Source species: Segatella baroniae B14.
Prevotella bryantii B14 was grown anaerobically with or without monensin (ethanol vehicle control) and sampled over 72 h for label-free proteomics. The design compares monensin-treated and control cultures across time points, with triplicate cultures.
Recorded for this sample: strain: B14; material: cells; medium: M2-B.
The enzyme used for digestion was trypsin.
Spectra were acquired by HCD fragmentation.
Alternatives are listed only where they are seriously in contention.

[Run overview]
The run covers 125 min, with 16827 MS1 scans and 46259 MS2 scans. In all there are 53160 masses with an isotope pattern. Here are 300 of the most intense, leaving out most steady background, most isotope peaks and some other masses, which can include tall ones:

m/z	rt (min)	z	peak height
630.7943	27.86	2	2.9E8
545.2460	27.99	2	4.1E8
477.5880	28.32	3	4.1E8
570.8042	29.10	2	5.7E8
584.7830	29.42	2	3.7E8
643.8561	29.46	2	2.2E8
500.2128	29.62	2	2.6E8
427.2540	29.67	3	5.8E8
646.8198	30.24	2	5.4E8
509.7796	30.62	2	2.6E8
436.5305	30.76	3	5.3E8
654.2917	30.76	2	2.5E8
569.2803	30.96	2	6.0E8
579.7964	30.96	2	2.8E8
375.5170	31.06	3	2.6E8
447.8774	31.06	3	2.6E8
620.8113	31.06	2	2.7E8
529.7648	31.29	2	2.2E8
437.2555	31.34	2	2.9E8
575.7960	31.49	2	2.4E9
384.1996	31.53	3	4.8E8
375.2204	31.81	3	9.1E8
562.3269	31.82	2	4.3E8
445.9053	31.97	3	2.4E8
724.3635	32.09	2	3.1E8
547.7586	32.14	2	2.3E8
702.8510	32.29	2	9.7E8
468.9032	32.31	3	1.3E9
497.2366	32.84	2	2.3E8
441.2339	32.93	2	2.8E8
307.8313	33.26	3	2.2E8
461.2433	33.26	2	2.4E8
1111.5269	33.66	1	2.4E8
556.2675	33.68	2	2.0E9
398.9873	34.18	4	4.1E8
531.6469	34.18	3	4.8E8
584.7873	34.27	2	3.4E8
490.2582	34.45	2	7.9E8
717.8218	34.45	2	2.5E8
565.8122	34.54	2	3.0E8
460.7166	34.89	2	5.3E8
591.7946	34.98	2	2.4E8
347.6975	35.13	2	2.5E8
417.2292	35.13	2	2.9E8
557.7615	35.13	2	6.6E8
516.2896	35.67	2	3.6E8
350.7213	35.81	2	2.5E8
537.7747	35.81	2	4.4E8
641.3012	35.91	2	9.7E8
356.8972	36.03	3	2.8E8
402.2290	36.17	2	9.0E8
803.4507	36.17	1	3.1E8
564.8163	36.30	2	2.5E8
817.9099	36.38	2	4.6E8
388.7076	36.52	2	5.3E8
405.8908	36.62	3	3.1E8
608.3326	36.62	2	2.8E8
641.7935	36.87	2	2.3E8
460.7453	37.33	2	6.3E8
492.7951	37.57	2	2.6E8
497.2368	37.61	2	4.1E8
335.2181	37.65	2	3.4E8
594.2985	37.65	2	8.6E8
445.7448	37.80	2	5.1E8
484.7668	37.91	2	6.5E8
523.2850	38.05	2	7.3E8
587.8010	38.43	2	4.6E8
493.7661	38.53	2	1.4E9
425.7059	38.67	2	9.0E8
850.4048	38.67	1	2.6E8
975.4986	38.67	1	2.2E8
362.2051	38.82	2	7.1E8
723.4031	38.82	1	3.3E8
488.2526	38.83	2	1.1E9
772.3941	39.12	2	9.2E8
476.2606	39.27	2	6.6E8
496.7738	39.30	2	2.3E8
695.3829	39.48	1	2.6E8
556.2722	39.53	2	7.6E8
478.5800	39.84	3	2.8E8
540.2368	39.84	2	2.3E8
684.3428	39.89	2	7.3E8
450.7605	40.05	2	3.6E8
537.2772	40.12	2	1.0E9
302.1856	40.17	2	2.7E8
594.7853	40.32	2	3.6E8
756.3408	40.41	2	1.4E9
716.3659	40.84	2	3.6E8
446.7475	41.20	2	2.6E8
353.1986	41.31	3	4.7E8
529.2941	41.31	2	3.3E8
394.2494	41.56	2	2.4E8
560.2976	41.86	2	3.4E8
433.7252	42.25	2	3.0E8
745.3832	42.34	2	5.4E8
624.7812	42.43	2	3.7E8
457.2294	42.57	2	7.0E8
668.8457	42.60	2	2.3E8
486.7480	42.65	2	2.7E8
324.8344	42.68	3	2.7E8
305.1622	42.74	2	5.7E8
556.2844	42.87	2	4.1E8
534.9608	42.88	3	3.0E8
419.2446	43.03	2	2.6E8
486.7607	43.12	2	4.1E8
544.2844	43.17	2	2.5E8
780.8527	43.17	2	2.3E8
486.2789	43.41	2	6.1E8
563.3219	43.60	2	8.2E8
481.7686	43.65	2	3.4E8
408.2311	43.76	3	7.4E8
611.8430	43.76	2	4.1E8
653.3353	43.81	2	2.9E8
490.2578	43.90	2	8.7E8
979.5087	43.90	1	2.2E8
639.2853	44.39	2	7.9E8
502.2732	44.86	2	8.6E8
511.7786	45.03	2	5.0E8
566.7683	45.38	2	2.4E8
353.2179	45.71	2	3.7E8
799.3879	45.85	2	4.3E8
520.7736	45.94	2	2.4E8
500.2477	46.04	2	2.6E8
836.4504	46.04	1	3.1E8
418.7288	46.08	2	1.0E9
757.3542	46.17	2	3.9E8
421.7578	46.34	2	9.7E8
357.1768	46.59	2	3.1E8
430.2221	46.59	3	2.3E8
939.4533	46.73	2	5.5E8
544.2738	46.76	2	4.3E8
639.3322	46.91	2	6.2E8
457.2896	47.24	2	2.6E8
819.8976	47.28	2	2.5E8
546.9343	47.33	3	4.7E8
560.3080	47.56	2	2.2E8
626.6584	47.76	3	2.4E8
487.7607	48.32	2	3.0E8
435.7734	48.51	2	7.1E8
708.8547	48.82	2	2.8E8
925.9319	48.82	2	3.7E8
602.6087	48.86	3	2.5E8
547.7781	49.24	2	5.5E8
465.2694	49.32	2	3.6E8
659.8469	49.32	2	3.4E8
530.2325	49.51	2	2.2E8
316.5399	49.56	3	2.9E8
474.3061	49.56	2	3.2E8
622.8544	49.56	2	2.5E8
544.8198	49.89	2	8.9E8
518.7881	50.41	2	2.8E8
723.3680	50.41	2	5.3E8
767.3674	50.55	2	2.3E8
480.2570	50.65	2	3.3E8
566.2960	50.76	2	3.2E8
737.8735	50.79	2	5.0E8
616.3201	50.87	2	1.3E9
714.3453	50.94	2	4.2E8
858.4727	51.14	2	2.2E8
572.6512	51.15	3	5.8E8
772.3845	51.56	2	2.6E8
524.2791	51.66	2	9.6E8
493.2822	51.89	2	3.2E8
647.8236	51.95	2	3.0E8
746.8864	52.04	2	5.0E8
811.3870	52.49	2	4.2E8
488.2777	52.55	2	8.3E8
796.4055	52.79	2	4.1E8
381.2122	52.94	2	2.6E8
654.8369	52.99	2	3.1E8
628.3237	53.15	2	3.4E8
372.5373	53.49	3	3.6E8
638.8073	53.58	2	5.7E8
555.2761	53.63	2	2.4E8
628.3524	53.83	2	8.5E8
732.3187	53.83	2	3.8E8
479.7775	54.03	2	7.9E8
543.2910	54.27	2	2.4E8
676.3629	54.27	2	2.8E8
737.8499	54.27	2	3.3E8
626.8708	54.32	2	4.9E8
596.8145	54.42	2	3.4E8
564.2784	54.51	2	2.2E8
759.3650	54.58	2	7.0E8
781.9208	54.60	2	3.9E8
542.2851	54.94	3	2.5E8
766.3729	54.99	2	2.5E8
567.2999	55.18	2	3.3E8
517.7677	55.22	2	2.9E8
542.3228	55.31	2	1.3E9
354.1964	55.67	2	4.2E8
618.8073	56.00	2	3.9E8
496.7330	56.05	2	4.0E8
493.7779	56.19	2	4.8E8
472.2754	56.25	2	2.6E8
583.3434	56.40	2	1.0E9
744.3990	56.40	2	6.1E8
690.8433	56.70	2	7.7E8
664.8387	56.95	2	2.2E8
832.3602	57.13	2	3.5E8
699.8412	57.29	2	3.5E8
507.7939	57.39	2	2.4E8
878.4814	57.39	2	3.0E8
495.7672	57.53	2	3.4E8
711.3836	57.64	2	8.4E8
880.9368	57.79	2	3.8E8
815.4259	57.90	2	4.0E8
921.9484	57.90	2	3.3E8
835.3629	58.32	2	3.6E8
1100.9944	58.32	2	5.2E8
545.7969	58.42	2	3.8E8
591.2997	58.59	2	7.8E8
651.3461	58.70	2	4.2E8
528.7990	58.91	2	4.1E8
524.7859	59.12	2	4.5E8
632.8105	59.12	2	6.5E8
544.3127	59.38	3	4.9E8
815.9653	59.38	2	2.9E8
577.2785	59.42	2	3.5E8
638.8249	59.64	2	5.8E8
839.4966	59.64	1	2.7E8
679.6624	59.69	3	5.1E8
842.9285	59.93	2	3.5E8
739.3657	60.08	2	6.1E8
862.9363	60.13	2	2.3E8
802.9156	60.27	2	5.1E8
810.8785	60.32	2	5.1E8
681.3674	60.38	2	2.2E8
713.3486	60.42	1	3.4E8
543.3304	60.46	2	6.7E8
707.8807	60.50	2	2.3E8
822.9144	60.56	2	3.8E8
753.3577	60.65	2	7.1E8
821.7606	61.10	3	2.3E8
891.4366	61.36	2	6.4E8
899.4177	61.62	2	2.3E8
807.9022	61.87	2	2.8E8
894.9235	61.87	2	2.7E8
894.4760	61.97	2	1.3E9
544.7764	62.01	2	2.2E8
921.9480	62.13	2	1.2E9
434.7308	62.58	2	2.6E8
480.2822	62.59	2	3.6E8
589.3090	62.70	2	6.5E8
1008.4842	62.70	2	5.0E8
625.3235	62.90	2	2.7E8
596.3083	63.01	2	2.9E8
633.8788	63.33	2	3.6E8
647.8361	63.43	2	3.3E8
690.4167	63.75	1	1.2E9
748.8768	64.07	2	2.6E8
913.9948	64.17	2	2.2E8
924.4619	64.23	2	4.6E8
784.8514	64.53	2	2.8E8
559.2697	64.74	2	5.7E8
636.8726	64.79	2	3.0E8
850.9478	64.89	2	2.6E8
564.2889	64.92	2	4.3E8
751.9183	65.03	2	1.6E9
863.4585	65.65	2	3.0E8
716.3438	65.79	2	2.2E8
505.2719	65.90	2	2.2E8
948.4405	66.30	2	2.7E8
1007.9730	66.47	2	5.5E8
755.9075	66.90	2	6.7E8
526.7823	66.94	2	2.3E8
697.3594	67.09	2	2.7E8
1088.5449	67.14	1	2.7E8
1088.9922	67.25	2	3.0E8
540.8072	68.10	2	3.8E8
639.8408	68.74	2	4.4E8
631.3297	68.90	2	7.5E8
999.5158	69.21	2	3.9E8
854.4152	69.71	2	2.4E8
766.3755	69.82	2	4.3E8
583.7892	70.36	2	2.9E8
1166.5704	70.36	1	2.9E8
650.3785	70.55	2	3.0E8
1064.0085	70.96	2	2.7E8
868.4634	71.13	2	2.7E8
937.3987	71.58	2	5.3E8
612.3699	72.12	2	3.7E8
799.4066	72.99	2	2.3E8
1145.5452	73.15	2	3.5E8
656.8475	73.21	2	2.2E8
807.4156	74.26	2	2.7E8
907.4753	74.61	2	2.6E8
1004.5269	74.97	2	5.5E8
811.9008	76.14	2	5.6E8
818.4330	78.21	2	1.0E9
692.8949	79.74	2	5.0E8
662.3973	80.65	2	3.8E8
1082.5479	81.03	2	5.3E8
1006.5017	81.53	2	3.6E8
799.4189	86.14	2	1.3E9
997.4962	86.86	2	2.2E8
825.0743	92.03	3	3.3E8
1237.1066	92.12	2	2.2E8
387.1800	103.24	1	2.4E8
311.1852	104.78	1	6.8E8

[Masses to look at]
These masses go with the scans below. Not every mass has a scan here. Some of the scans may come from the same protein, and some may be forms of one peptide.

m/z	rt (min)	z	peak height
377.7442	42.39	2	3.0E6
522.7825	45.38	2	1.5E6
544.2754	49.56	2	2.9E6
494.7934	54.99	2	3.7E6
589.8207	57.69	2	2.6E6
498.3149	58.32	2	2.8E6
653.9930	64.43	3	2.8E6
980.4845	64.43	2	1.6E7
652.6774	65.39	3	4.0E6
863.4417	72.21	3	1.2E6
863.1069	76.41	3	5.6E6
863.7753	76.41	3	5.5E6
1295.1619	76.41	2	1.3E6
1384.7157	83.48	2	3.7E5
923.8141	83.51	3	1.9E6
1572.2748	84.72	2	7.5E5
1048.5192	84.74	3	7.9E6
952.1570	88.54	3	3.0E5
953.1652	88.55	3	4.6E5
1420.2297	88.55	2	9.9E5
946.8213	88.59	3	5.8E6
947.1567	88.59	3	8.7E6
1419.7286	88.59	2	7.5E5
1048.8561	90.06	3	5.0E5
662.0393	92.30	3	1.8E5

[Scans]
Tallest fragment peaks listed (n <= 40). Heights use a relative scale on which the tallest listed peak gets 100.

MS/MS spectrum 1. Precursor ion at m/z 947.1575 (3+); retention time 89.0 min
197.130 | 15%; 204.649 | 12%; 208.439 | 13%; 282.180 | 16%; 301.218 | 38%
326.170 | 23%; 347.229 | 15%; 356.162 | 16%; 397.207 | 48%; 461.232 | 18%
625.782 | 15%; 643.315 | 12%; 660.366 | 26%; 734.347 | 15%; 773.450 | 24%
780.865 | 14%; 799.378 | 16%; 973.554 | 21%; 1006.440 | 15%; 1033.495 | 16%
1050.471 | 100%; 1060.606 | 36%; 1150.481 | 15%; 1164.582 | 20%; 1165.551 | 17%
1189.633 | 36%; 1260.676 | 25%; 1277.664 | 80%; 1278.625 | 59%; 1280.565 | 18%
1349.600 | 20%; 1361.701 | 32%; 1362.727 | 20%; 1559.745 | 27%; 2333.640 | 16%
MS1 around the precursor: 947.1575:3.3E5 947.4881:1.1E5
Peptide: ELMASAGSNYLQVITAESSLLNAQLSK selected as M+1
Confidence: fairly confident, 90%
Fragment assignments:
347.229: y3
660.366: y6
773.450: y7
973.554: y9
1060.606: y10
1189.633: y11
1260.676: y12
1361.701: y13
356.162: b3-H2O
1006.440: b10-H2O

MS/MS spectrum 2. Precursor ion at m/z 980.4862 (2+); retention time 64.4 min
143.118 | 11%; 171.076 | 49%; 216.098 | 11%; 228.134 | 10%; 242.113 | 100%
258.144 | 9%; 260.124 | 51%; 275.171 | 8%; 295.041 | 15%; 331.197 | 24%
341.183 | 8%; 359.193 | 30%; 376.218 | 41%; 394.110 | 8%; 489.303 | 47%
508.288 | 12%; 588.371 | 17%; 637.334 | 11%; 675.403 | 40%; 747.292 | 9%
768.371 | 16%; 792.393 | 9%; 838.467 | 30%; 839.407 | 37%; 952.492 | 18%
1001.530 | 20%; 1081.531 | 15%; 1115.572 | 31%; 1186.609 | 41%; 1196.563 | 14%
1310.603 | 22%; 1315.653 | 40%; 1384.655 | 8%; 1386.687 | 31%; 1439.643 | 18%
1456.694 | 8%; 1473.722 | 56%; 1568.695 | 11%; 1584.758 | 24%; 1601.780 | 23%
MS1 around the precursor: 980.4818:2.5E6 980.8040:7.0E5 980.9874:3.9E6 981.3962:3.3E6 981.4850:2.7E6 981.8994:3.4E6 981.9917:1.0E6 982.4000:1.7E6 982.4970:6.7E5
Peptide: STAVQSAEANYYSVLTQK
Confidence: confident, 99%
Fragment assignments:
275.171: y2
376.218: y3
489.303: y4
588.371: y5
675.403: y6
838.467: y7
1001.530: y8
1115.572: y9
1186.609: y10
1315.653: y11
1386.687: y12
1473.722: y13
1601.780: y14
260.124: b3
359.193: b4
1584.758: b15
258.144: y2-NH3
1456.694: y13-NH3
792.393: y14-H2O^2
171.076: b2-H2O
242.113: b3-H2O
341.183: b4-H2O
331.197: a4
216.098: int. QS
228.134: int. VQ

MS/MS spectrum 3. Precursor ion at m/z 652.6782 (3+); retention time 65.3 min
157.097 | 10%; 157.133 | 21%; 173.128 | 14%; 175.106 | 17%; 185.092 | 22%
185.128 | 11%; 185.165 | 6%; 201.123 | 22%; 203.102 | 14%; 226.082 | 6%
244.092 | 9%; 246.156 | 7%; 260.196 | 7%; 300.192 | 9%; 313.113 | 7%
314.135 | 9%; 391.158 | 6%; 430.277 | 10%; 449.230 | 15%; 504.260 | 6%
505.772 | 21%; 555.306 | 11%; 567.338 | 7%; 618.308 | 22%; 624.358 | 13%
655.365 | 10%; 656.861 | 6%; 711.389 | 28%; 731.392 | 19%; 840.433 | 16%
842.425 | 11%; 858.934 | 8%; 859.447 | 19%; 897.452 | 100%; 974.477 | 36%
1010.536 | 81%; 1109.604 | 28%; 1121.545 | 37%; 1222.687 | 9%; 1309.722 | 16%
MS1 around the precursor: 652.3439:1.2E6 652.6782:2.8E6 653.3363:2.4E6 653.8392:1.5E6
Peptide: TTENSLSLVLGESGHAIAR selected as M+1
Confidence: confident, 98%
Fragment assignments:
246.156: y2
430.277: y4
567.338: y5
624.358: y6
711.389: y7
840.433: y8
897.452: y9
449.230: y9^2
1010.536: y10
505.772: y10^2
1109.604: y11
555.306: y11^2
1222.687: y12
1309.722: y13
655.365: y13^2
203.102: b2
185.092: b2-H2O
314.135: b3-H2O
175.106: a2
157.133: int. AI-CO
173.128: int. SL-CO
185.128: int. AI
201.123: int. SL
226.082: int. EN-H2O
244.092: int. EN
300.192: int. SLV

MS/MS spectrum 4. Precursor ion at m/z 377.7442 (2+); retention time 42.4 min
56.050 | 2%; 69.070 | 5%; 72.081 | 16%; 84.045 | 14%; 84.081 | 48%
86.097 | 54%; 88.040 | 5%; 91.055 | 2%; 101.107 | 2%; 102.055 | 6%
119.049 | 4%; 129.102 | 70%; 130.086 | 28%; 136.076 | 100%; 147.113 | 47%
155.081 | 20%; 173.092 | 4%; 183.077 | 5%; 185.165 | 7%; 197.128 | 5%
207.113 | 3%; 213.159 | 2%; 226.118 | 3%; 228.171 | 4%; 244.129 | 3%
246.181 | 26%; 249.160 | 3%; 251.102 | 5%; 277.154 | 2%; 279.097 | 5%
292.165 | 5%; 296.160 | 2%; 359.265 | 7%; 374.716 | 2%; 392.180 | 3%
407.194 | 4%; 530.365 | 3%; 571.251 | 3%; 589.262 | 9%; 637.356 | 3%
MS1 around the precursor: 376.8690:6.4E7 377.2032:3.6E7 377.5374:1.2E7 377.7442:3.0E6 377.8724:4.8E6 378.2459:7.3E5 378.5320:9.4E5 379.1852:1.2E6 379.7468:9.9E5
Peptide: (pyro)-QIAALKK
Confidence: fairly confident, 95%
Fragment assignments:
147.113: y1
530.365: y5
296.160: b3
129.102: y1-H2O
130.086: y1-NH3
207.113: b2-H2O
84.045: a1
197.128: a2
84.081: K-NH3 immonium
86.097: L/I immonium
101.107: K immonium

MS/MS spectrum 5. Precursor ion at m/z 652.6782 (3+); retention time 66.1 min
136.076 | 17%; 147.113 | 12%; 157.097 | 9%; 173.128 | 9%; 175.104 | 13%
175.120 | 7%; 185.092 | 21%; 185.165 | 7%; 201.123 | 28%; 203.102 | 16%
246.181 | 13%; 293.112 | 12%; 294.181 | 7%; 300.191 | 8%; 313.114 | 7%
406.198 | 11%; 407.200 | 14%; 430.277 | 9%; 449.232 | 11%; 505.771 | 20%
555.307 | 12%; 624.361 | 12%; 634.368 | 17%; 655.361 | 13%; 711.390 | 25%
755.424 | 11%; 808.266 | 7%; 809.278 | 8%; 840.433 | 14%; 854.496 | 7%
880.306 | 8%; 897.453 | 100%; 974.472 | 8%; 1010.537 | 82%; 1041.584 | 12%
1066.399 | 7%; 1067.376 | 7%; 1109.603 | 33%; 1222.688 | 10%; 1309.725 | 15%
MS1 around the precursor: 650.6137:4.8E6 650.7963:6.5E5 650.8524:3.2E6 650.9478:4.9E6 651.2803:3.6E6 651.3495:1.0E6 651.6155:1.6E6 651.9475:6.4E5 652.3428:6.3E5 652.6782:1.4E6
Peptide: TTENSLSLVLGESGHAIAR selected as M+1
Confidence: confident, 98%
Fragment assignments:
175.120: y1
430.277: y4
624.361: y6
711.390: y7
840.433: y8
897.453: y9
449.232: y9^2
1010.537: y10
505.771: y10^2
1109.603: y11
555.307: y11^2
1222.688: y12
1309.725: y13
655.361: y13^2
755.424: y15^2
203.102: b2
185.092: b2-H2O
175.104: a2
173.128: int. SL-CO
201.123: int. SL
300.191: int. SLV

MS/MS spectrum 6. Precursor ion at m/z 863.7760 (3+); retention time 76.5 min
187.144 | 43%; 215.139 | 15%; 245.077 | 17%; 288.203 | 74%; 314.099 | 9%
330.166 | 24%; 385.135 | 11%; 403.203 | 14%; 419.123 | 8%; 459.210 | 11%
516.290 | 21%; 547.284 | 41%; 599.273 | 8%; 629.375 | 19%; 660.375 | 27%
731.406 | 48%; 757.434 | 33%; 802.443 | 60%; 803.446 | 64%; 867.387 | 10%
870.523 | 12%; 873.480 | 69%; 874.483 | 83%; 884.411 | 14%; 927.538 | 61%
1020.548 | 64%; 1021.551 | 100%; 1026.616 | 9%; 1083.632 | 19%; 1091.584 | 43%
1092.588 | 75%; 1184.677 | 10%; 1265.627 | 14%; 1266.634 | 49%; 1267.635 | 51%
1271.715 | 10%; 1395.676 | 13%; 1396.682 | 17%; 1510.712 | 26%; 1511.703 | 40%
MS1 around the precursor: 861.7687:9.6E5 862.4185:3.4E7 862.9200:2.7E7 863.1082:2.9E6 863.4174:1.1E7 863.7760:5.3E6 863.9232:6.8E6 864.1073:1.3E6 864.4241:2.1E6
Peptide: GDIDQQNLPTSFSTGVGIQLLNNR selected as M+2
Confidence: confident, 99%
Fragment assignments:
403.203: y3
516.290: y4
629.375: y5
757.434: y6
870.523: y7
927.538: y8
1026.616: y9
1083.632: y10
1184.677: y11
1271.715: y12
884.411: b8
1021.551: y19-NH3^2
867.387: b8-NH3

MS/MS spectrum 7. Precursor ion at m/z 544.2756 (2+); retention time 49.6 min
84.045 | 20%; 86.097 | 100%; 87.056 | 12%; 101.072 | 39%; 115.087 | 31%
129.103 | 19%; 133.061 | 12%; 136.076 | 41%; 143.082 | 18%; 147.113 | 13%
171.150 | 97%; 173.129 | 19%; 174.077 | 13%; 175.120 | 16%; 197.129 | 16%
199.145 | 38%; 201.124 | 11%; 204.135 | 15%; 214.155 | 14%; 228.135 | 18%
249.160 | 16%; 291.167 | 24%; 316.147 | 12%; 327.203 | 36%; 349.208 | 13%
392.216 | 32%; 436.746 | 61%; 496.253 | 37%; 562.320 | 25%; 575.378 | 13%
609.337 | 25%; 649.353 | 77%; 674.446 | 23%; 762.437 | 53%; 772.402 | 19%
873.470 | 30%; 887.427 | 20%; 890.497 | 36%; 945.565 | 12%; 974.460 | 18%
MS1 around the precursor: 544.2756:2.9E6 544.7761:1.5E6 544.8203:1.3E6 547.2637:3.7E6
Peptide: LSDYIAYSR
Confidence: confident, 99%
Fragment assignments:
175.120: y1
496.253: y4
609.337: y5
772.402: y6
887.427: y7
974.460: y8
201.124: b2
316.147: b3
173.129: a2
86.097: L/I immonium
136.076: Y immonium
Apparently also in the isolation window: VVQISGLTSGK [z=2] - y1 147.113, b2 199.145, y2 204.135, y3 291.167, b3 327.203, y4 392.216, y6 562.320, y7 649.353, y8 762.437, y9 890.497

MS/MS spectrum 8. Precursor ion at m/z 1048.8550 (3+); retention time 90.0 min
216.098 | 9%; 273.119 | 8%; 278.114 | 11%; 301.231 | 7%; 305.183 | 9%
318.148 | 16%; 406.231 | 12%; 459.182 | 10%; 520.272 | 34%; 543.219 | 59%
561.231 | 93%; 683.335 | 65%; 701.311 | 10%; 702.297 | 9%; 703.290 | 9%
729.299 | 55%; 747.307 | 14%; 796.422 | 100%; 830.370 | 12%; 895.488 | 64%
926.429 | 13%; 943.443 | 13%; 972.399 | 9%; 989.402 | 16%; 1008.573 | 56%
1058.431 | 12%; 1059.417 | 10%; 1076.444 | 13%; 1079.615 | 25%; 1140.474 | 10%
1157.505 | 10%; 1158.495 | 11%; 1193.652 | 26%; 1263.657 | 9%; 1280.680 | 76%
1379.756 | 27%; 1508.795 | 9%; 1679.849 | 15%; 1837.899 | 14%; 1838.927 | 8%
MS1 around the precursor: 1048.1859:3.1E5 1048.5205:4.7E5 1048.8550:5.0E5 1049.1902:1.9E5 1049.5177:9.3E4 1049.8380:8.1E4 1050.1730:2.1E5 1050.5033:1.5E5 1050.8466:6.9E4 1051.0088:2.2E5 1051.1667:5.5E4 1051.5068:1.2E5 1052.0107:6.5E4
Peptide: QAYNTWQNSVLSAGNEVSNALVLYNTSAK selected as M+2
Confidence: fairly confident, 95%
Fragment assignments:
305.183: y3
406.231: y4
520.272: y5
683.335: y6
796.422: y7
895.488: y8
1008.573: y9
1079.615: y10
1193.652: y11
1280.680: y12
1379.756: y13
1508.795: y14
1679.849: y16
1263.657: y12-NH3
561.231: b5-NH3
747.307: b6-NH3
989.402: b8-NH3
1076.444: b9-NH3
216.098: int. NT
273.119: int. SNA
278.114: int. YN

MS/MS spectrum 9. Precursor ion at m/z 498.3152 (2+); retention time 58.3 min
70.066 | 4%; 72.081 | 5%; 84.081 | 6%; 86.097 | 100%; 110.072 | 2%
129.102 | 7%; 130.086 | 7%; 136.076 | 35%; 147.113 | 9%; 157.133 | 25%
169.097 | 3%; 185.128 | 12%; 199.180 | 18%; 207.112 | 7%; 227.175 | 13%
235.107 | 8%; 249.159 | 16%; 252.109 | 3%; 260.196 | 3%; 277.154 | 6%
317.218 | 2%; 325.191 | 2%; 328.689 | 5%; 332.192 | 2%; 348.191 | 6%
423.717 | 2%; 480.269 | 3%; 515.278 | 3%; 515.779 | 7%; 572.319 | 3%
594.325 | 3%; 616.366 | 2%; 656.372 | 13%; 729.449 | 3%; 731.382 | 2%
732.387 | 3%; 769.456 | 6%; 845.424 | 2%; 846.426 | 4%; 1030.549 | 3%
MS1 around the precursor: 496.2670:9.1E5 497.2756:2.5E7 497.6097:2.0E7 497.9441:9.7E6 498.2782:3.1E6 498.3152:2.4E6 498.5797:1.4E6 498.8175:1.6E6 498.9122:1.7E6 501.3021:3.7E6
Peptide: IILPNIQGK
Confidence: confident, 99%
Fragment assignments:
147.113: y1
332.192: y3
656.372: y6
328.689: y6^2
769.456: y7
227.175: b2
129.102: y1-H2O
130.086: y1-NH3
199.180: a2
70.066: P immonium
84.081: K-NH3 immonium
86.097: L/I immonium
Apparently also in the isolation window: LAYIALNHNYGIK [z=3] - b2 185.128, y2 260.196, y3 317.218, b3 348.191, y5 594.325, y6 731.382, y7 845.424

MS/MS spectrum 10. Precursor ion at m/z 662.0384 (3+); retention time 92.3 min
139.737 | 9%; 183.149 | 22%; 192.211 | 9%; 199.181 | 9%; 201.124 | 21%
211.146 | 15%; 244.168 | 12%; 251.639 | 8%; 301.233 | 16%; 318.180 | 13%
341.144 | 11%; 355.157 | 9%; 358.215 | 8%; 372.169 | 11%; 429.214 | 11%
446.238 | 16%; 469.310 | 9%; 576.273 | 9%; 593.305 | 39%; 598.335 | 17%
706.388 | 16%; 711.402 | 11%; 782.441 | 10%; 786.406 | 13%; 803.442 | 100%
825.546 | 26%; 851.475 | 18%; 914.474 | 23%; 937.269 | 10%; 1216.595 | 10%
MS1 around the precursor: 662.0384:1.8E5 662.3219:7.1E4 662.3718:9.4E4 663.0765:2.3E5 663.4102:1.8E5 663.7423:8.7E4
Peptide: LLWNAIASLAQPIFQNGK
Confidence: fairly confident, 90%
Fragment assignments:
318.180: y3
446.238: y4
593.305: y5
706.388: y6
803.442: y7
598.335: b5
429.214: y4-NH3
576.273: y5-NH3
914.474: y8-NH3
851.475: b8-H2O
199.181: a2
183.149: int. PI-CO
201.124: int. SL
211.146: int. PI
358.215: int. PIF
372.169: int. WNA

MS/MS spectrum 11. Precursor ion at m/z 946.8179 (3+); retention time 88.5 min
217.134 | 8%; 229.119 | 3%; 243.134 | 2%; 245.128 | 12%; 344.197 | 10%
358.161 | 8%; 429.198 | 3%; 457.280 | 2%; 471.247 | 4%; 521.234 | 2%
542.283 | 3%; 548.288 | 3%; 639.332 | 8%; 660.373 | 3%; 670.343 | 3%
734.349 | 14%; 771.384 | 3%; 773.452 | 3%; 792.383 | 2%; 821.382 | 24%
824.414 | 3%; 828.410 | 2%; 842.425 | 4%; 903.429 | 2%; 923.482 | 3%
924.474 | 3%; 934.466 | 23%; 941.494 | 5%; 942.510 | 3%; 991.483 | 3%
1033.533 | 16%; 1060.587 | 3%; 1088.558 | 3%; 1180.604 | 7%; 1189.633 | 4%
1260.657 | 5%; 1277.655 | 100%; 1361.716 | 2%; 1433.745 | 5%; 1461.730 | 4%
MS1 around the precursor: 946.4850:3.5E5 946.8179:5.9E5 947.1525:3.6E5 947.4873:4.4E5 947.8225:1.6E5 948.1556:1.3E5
Peptide: ELMASAGSNYLQVITAESSLLNAQLSK
Confidence: fairly confident, 90%
Fragment assignments:
660.373: y6
773.452: y7
1060.587: y10
1189.633: y11
1260.657: y12
1361.716: y13
243.134: b2
457.280: y4-H2O
Apparently also in the isolation window: LDELAQTAVFTSQGVPFVLSGEEMLR [z=3] - y6 734.349, b7 771.384, b8 842.425, y9 1033.533, b10 1088.558

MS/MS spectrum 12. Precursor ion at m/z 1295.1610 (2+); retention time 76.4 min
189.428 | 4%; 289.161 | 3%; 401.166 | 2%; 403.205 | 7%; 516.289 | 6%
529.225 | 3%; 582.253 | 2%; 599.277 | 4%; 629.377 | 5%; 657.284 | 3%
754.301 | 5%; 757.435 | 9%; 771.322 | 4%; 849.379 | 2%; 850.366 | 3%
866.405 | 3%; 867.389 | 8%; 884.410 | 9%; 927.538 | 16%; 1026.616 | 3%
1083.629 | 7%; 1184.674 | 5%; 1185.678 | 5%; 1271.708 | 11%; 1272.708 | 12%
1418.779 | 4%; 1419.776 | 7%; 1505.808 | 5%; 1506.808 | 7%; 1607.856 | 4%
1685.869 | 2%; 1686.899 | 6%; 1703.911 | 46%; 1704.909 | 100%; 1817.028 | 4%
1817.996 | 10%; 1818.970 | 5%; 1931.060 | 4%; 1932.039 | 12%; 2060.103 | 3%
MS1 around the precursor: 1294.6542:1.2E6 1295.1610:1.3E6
Peptide: GDIDQQNLPTSFSTGVGIQLLNNR selected as M+2
Confidence: confident, 99%
Fragment assignments:
289.161: y2
403.205: y3
516.289: y4
629.377: y5
757.435: y6
927.538: y8
1083.629: y10
1184.674: y11
1271.708: y12
1418.779: y13
1505.808: y14
1703.911: y16
401.166: b4
529.225: b5
657.284: b6
771.322: b7
884.410: b8
754.301: b7-NH3
866.405: b8-H2O
867.389: b8-NH3
1185.678: y11 13C
1272.708: y12 13C
1419.776: y13 13C
1506.808: y14 13C
1704.909: y16 13C

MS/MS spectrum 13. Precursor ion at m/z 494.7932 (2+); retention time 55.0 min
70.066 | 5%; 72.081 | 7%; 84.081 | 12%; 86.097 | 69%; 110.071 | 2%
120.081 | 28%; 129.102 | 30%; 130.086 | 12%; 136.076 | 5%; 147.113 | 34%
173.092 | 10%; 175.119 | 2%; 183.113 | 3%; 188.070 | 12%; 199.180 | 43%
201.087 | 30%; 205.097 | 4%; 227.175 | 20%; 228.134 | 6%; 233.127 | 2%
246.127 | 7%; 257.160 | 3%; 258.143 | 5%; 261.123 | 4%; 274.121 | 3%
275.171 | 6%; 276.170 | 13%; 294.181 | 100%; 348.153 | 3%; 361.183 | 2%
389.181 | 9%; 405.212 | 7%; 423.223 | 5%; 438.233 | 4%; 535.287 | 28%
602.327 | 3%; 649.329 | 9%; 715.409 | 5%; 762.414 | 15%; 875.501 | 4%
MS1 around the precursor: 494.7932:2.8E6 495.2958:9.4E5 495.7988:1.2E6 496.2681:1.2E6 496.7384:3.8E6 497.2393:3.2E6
Peptide: LLLNPYQK
Confidence: confident, 99%
Fragment assignments:
147.113: y1
275.171: y2
438.233: y3
535.287: y4
649.329: y5
762.414: y6
875.501: y7
227.175: b2
129.102: y1-H2O
130.086: y1-NH3
257.160: y2-H2O
258.143: y2-NH3
199.180: a2
228.134: int. LN
233.127: int. PY-CO
261.123: int. PY
389.181: int. PYQ
70.066: P immonium
84.081: K-NH3 immonium
86.097: L/I immonium
136.076: Y immonium

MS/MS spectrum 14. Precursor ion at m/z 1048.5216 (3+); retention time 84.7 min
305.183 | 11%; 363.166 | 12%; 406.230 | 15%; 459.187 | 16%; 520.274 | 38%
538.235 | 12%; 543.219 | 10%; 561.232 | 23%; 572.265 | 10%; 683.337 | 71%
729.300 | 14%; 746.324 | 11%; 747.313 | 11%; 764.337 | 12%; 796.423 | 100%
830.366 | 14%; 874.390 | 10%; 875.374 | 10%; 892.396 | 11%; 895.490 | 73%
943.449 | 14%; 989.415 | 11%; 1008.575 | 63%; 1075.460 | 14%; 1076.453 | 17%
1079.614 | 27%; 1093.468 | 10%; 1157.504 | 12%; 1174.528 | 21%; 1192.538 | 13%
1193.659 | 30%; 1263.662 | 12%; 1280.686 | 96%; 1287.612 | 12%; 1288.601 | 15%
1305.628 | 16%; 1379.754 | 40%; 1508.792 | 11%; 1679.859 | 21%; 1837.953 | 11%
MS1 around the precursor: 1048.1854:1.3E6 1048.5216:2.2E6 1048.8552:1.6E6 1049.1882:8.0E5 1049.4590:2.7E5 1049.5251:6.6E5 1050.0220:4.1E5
Peptide: QAYNTWQNSVLSAGNEVSNALVLYNTSAK selected as M+1
Confidence: confident, 99%
Fragment assignments:
305.183: y3
406.230: y4
520.274: y5
683.337: y6
796.423: y7
895.490: y8
1008.575: y9
1079.614: y10
1193.659: y11
1280.686: y12
1379.754: y13
1508.792: y14
1679.859: y16
363.166: b3
764.337: b6
892.396: b7
1093.468: b9
1192.538: b10
1305.628: b11
1263.662: y12-NH3
561.232: b5-NH3
746.324: b6-H2O
747.313: b6-NH3
874.390: b7-H2O
875.374: b7-NH3
989.415: b8-NH3
1075.460: b9-H2O
1076.453: b9-NH3
1174.528: b10-H2O
1287.612: b11-H2O
1288.601: b11-NH3

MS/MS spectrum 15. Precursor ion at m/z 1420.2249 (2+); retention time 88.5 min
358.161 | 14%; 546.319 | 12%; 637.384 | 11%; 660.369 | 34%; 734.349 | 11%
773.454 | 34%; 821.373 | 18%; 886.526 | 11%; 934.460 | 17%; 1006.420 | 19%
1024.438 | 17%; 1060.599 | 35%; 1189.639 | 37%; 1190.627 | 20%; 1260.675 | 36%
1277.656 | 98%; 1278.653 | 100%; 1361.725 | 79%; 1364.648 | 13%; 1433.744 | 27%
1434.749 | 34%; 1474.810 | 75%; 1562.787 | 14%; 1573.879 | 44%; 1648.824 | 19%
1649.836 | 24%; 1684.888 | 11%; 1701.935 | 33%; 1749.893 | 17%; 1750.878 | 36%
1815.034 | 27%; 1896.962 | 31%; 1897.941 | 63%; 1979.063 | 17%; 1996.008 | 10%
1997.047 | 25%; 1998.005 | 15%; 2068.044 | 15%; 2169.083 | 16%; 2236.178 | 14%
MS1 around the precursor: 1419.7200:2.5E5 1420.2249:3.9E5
Peptide: ELMASAGSNYLQVITAESSLLNAQLSK selected as M+1
Confidence: confident, 99%
Fragment assignments:
546.319: y5
660.369: y6
773.454: y7
886.526: y8
1060.599: y10
1189.639: y11
1260.675: y12
1361.725: y13
1474.810: y14
1573.879: y15
1701.935: y16
1815.034: y17
2236.178: y21
1024.438: b10
1364.648: b13
1006.420: b10-H2O

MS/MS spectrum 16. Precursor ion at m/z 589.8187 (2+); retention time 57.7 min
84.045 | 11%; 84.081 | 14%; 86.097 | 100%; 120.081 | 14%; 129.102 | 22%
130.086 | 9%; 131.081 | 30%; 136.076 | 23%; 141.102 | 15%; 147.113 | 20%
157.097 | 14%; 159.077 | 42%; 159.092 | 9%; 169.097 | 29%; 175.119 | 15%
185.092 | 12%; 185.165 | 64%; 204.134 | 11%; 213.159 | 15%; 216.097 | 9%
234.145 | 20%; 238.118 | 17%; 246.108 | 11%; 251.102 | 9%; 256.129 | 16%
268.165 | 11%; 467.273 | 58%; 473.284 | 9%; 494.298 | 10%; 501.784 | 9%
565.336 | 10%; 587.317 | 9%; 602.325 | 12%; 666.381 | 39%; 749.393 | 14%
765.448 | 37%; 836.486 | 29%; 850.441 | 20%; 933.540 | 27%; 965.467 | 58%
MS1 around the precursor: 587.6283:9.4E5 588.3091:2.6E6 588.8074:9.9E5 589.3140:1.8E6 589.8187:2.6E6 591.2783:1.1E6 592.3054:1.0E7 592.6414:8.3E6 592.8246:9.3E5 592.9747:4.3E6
Peptide: SASPAVTAFISK
Confidence: fairly confident, 90%
Fragment assignments:
147.113: y1
234.145: y2
494.298: y4
565.336: y5
666.381: y6
765.448: y7
836.486: y8
933.540: y9
467.273: y9^2
159.077: b2
246.108: b3
129.102: y1-H2O
130.086: y1-NH3
501.784: y10-H2O^2
131.081: a2
141.102: int. PA-CO
157.097: int. SP-CO
169.097: int. PA
185.092: int. SP
238.118: int. ASP-H2O
256.129: int. ASP
268.165: int. PAV
587.317: int. PAVTAF
84.081: K-NH3 immonium
86.097: L/I immonium
120.081: F immonium

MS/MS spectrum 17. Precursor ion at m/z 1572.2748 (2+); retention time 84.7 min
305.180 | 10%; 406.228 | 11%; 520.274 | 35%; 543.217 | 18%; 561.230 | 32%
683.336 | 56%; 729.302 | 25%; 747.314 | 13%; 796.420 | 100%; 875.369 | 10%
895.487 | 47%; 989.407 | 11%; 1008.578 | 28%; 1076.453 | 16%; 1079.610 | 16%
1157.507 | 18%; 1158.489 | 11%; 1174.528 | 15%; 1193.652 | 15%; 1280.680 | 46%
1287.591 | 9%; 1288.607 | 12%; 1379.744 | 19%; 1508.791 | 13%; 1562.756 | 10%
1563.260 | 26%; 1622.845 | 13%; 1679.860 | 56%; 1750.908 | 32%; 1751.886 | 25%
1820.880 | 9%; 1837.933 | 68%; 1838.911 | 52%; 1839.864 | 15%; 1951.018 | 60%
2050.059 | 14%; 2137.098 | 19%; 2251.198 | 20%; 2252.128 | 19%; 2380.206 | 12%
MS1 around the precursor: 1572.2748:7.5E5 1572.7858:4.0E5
Peptide: QAYNTWQNSVLSAGNEVSNALVLYNTSAK selected as M+1
Confidence: confident, 98%
Fragment assignments:
305.180: y3
406.228: y4
520.274: y5
683.336: y6
796.420: y7
895.487: y8
1008.578: y9
1079.610: y10
1193.652: y11
1280.680: y12
1379.744: y13
1508.791: y14
1622.845: y15
1679.860: y16
1750.908: y17
1837.933: y18
1951.018: y19
2050.059: y20
2137.098: y21
2251.198: y22
1820.880: y18-NH3
561.230: b5-NH3
747.314: b6-NH3
875.369: b7-NH3
989.407: b8-NH3
1076.453: b9-NH3
1174.528: b10-H2O
1287.591: b11-H2O
1288.607: b11-NH3
1562.756: parent-H2O^2
1563.260: parent-NH3^2

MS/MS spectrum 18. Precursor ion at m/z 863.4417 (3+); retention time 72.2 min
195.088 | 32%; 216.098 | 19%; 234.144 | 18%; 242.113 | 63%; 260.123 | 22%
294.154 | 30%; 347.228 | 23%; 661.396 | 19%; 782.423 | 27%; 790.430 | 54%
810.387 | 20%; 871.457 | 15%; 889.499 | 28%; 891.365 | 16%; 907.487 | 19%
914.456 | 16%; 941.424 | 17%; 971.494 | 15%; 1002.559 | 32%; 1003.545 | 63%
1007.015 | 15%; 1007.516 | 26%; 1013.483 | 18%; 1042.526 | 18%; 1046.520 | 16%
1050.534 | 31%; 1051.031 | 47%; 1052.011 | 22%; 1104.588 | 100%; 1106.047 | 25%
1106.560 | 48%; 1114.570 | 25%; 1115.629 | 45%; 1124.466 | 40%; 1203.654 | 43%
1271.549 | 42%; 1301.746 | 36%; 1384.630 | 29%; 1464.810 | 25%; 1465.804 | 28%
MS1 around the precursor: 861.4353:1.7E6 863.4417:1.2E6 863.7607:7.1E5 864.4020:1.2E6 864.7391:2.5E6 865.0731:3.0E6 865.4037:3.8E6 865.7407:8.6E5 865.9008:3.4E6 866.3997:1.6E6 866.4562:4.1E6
Peptide: STAVQSAEANYYSVLTQKEDLLR selected as M+2
Confidence: fairly confident, 90%
Fragment assignments:
1002.559: y8
1115.629: y9
1301.746: y11
1464.810: y12
871.457: y14^2
1007.015: y17^2
1050.534: y18^2
1114.570: y19^2
260.123: b3
971.494: b18^2
1106.047: y19-NH3^2
242.113: b3-H2O
941.424: b10-H2O
1007.516: y17^2 13C
1051.031: y18^2 13C
1465.804: y12 13C

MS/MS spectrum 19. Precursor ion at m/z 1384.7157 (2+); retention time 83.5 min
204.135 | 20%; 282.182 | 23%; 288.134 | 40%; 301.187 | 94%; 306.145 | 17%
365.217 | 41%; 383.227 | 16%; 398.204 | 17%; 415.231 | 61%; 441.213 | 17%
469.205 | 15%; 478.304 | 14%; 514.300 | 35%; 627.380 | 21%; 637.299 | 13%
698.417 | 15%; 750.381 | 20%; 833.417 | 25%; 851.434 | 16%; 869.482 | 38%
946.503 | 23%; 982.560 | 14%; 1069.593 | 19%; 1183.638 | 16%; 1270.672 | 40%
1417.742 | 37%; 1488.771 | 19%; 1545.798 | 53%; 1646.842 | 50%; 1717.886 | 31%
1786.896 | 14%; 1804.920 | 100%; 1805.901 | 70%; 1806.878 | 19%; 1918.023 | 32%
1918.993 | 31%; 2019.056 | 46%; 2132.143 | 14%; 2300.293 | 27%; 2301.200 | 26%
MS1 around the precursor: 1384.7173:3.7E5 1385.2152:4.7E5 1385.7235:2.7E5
Peptide: ASFYPALTISATGAFSNSLGNAIVNPGK
Confidence: confident, 99%
Fragment assignments:
204.135: y2
301.187: y3
415.231: y4
514.300: y5
627.380: y6
698.417: y7
869.482: y9
982.560: y10
1069.593: y11
1183.638: y12
1270.672: y13
1417.742: y14
1488.771: y15
1545.798: y16
1646.842: y17
1717.886: y18
1804.920: y19
1918.023: y20
2019.056: y21
2132.143: y22
306.145: b3
469.205: b4
637.299: b6
750.381: b7
851.434: b8
398.204: y4-NH3
288.134: b3-H2O
833.417: b8-H2O
946.503: b9-H2O
441.213: a4
282.182: int. PAL
383.227: int. PALT

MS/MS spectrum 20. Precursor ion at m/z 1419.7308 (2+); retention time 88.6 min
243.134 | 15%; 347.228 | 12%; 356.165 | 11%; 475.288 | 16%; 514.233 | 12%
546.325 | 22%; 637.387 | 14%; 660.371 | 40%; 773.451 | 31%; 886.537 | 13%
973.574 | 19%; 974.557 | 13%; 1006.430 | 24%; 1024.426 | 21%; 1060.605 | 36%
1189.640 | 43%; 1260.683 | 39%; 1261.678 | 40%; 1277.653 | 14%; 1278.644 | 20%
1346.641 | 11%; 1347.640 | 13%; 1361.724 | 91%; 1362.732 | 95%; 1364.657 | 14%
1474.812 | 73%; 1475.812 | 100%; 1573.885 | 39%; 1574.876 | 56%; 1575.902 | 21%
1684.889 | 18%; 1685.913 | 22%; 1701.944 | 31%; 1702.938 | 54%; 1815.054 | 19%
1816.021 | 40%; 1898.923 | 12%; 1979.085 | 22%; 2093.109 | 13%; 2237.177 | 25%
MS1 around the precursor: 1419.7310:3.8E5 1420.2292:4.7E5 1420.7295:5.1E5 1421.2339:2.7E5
The same neutral mass as scan 11, in a different charge state and at about the same time. Recurring here: scan 11's b2, y6, y7, y10, y11, y12 and y13.
Peptide: ELMASAGSNYLQVITAESSLLNAQLSK
Confidence: confident, 99%
Fragment assignments:
347.228: y3
475.288: y4
546.325: y5
660.371: y6
773.451: y7
886.537: y8
973.574: y9
1060.605: y10
1189.640: y11
1260.683: y12
1361.724: y13
1474.812: y14
1573.885: y15
1701.944: y16
243.134: b2
1024.426: b10
1364.657: b13
1684.889: y16-NH3
356.165: b3-H2O
514.233: b5-H2O
1006.430: b10-H2O
1346.641: b13-H2O
1347.640: b13-NH3
1261.678: y12 13C
1362.732: y13 13C
1475.812: y14 13C
1574.876: y15 13C
1702.938: y16 13C

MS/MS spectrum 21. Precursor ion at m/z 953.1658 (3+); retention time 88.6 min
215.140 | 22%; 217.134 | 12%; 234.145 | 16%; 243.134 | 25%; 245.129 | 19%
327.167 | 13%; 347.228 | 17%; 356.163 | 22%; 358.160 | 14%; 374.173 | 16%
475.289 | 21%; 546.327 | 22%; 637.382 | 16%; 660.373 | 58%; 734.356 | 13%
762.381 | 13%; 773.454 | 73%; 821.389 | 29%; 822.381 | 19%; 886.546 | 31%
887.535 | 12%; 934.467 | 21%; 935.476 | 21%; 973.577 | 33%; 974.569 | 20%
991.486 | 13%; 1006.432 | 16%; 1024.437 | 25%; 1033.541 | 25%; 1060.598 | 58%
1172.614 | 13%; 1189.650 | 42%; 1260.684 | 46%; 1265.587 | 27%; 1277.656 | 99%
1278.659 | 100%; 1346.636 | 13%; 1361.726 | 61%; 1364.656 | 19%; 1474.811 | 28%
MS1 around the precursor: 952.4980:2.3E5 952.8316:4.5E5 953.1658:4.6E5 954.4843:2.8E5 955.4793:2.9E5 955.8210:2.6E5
Peptide: ELM(ox)ASAGSNYLQVITAESSLLNAQLSK selected as M+3
Confidence: leaning, 80%
Other possibilities: ELM(ox)ASAGSN(deam)YLQVITAESSLLNAQLSK selected as M+2 (doubtful, 5%)
The extra dalton could be deamidation or an isotope peak.
Fragment assignments under the best match:
234.145: y2
347.228: y3
475.289: y4
546.327: y5
660.373: y6
773.454: y7
886.546: y8
973.577: y9
1060.598: y10
1189.650: y11
1260.684: y12
1361.726: y13
1474.811: y14
243.134: b2
1172.614: y11-NH3
215.140: a2

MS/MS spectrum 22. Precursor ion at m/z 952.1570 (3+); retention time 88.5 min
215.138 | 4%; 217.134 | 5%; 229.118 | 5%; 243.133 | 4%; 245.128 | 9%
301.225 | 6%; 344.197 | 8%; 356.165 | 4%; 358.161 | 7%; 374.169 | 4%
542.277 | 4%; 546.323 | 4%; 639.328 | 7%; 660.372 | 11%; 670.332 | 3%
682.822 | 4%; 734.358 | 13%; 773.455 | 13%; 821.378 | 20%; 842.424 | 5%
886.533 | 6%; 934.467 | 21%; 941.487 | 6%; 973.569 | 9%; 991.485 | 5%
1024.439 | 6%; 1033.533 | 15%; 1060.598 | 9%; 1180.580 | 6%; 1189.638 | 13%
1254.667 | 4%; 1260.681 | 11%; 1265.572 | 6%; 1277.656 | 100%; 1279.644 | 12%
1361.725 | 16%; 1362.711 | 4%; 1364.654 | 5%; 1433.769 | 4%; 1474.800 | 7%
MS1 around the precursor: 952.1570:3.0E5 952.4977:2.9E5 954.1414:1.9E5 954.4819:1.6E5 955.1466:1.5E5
Relative to scan 20, the neutral mass is about 16.00 Da heavier. Shared peaks include that scan's y7, y8, y9, y10, y11, y12, y13 and y14.
Peptide: ELM(ox)ASAGSNYLQVITAESSLLNAQLSK
Confidence: fairly confident, 90%
Fragment assignments:
546.323: y5
660.372: y6
773.455: y7
886.533: y8
973.569: y9
1060.598: y10
1189.638: y11
1260.681: y12
1361.725: y13
1474.800: y14
243.133: b2
215.138: a2

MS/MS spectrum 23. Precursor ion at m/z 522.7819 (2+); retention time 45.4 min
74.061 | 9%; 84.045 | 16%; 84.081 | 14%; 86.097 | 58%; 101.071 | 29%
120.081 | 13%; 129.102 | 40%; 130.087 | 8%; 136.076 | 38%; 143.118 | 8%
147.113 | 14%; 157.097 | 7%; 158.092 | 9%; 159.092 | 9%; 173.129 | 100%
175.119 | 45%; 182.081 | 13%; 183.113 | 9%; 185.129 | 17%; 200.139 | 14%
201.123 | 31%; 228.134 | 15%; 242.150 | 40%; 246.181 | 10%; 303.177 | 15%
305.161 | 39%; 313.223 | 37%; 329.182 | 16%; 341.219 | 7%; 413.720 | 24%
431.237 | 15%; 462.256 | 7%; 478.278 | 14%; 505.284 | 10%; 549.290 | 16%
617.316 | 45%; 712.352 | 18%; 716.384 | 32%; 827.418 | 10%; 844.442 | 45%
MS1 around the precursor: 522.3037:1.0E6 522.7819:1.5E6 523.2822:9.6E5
Peptide: TVQVWQGAR
Confidence: confident, 99%
Fragment assignments:
175.119: y1
303.177: y3
431.237: y4
617.316: y5
716.384: y6
844.442: y7
201.123: b2
329.182: b3
158.092: y1-NH3
827.418: y7-NH3
183.113: b2-H2O
74.061: a1
173.129: a2
200.139: int. VQ-CO
228.134: int. VQ
84.045: Q-NH3 immonium
101.071: Q immonium
159.092: W immonium

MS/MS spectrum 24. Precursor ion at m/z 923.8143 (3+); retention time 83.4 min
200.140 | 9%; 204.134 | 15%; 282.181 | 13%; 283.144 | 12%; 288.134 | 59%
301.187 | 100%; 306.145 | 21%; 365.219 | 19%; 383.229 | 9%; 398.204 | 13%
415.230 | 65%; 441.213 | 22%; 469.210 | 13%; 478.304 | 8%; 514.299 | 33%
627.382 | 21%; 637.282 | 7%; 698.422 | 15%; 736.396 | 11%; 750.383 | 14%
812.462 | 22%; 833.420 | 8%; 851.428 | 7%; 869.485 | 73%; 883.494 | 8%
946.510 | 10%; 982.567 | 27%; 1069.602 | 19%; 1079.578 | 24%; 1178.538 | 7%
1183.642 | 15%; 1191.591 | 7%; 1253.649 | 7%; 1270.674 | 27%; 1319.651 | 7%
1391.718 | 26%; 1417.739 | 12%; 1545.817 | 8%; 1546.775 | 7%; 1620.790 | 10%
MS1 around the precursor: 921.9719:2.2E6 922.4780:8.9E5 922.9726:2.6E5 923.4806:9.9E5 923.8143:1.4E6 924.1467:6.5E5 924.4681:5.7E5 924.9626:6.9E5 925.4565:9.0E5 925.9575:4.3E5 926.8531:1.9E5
Peptide: ASFYPALTISATGAFSNSLGNAIVNPGK selected as M+1
Confidence: confident, 99%
Fragment assignments:
204.134: y2
301.187: y3
415.230: y4
514.299: y5
627.382: y6
698.422: y7
812.462: y8
869.485: y9
982.567: y10
1069.602: y11
1183.642: y12
1270.674: y13
1417.739: y14
306.145: b3
469.210: b4
750.383: b7
851.428: b8
398.204: y4-NH3
1253.649: y13-NH3
288.134: b3-H2O
833.420: b8-H2O
946.510: b9-H2O
441.213: a4
282.181: int. PAL
383.229: int. PALT

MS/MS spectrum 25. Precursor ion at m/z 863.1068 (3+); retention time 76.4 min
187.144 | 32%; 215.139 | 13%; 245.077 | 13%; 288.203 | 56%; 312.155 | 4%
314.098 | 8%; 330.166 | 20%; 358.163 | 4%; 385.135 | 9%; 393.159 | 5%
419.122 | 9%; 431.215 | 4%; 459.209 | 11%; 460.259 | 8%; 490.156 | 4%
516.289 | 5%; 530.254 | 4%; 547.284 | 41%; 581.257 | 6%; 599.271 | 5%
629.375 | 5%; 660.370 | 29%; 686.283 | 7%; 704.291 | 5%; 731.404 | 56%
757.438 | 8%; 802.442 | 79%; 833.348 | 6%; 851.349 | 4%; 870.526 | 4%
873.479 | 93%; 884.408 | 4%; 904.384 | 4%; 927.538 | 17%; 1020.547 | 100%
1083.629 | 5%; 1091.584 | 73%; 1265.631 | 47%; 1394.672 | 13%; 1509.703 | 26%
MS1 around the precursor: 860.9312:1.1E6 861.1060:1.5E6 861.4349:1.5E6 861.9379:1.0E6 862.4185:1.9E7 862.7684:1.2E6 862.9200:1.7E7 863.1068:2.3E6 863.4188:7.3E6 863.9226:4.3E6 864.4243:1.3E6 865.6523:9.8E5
Peptide: GDIDQQNLPTSFSTGVGIQLLNNR
Confidence: fairly confident, 90%
Fragment assignments:
516.289: y4
629.375: y5
757.438: y6
870.526: y7
927.538: y8
1083.629: y10
1265.631: y23^2
884.408: b8

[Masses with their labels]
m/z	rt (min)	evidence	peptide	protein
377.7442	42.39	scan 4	(pyro)-QIAALKK	Multidrug resistance protein, FusA/NodT family (D8DVS0)
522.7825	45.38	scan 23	TVQVWQGAR	DUF4838 domain-containing protein (D8DWF5)
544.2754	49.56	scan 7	LSDYIAYSR	DUF4838 domain-containing protein (D8DWF5)
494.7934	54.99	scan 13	LLLNPYQK	DUF4838 domain-containing protein (D8DWF5)
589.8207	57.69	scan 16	SASPAVTAFISK	DUF4838 domain-containing protein (D8DWF5)
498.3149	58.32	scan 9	IILPNIQGK	DUF4838 domain-containing protein (D8DWF5)
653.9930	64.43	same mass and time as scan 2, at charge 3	STAVQSAEANYYSVLTQK	Multidrug resistance protein, FusA/NodT family (D8DVS0)
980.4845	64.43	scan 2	STAVQSAEANYYSVLTQK	Multidrug resistance protein, FusA/NodT family (D8DVS0)
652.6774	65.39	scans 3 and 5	TTENSLSLVLGESGHAIAR selected as M+1	Multidrug resistance protein, FusA/NodT family (D8DVS0)
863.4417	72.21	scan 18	STAVQSAEANYYSVLTQKEDLLR selected as M+2	Multidrug resistance protein, FusA/NodT family (D8DVS0)
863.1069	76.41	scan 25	GDIDQQNLPTSFSTGVGIQLLNNR	Multidrug resistance protein, FusA/NodT family (D8DVS0)
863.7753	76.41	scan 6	GDIDQQNLPTSFSTGVGIQLLNNR selected as M+2	Multidrug resistance protein, FusA/NodT family (D8DVS0)
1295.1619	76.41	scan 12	GDIDQQNLPTSFSTGVGIQLLNNR selected as M+2	Multidrug resistance protein, FusA/NodT family (D8DVS0)
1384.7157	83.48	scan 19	ASFYPALTISATGAFSNSLGNAIVNPGK	Multidrug resistance protein, FusA/NodT family (D8DVS0)
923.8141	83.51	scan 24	ASFYPALTISATGAFSNSLGNAIVNPGK selected as M+1	Multidrug resistance protein, FusA/NodT family (D8DVS0)
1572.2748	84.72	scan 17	QAYNTWQNSVLSAGNEVSNALVLYNTSAK selected as M+1	Multidrug resistance protein, FusA/NodT family (D8DVS0)
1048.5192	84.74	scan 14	QAYNTWQNSVLSAGNEVSNALVLYNTSAK selected as M+1	Multidrug resistance protein, FusA/NodT family (D8DVS0)
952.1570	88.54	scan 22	ELM(ox)ASAGSNYLQVITAESSLLNAQLSK	Multidrug resistance protein, FusA/NodT family (D8DVS0)
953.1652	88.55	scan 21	ELM(ox)ASAGSNYLQVITAESSLLNAQLSK selected as M+3 (uncertain)	Multidrug resistance protein, FusA/NodT family (D8DVS0)
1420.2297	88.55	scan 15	ELMASAGSNYLQVITAESSLLNAQLSK selected as M+1	Multidrug resistance protein, FusA/NodT family (D8DVS0)
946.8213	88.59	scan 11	ELMASAGSNYLQVITAESSLLNAQLSK	Multidrug resistance protein, FusA/NodT family (D8DVS0)
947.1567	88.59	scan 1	ELMASAGSNYLQVITAESSLLNAQLSK selected as M+1	Multidrug resistance protein, FusA/NodT family (D8DVS0)
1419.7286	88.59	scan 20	ELMASAGSNYLQVITAESSLLNAQLSK	Multidrug resistance protein, FusA/NodT family (D8DVS0)
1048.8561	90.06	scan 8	QAYNTWQNSVLSAGNEVSNALVLYNTSAK selected as M+2	Multidrug resistance protein, FusA/NodT family (D8DVS0)
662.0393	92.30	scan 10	LLWNAIASLAQPIFQNGK	Multidrug resistance protein, FusA/NodT family (D8DVS0)

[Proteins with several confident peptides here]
- Scans 1, 2, 3, 4, 5, 6, 8, 10, 11, 12, 14, 15, 17, 18, 19, 20, 21, 22, 24 and 25: 9 peptides of Multidrug resistance protein, FusA/NodT family (PBR_1678, D8DVS0, Segatella baroniae). These scans cover residues 217-239, 243-285, 307-352, 366-394, 402-408 and 415-441 of its 464 residues.
- Scans 7, 9, 13, 16 and 23: 5 peptides of DUF4838 domain-containing protein (PBR_1987, D8DWF5, Segatella baroniae). These scans cover residues 121-132, 260-267, 399-407, 480-488 and 529-537 of its 552 residues.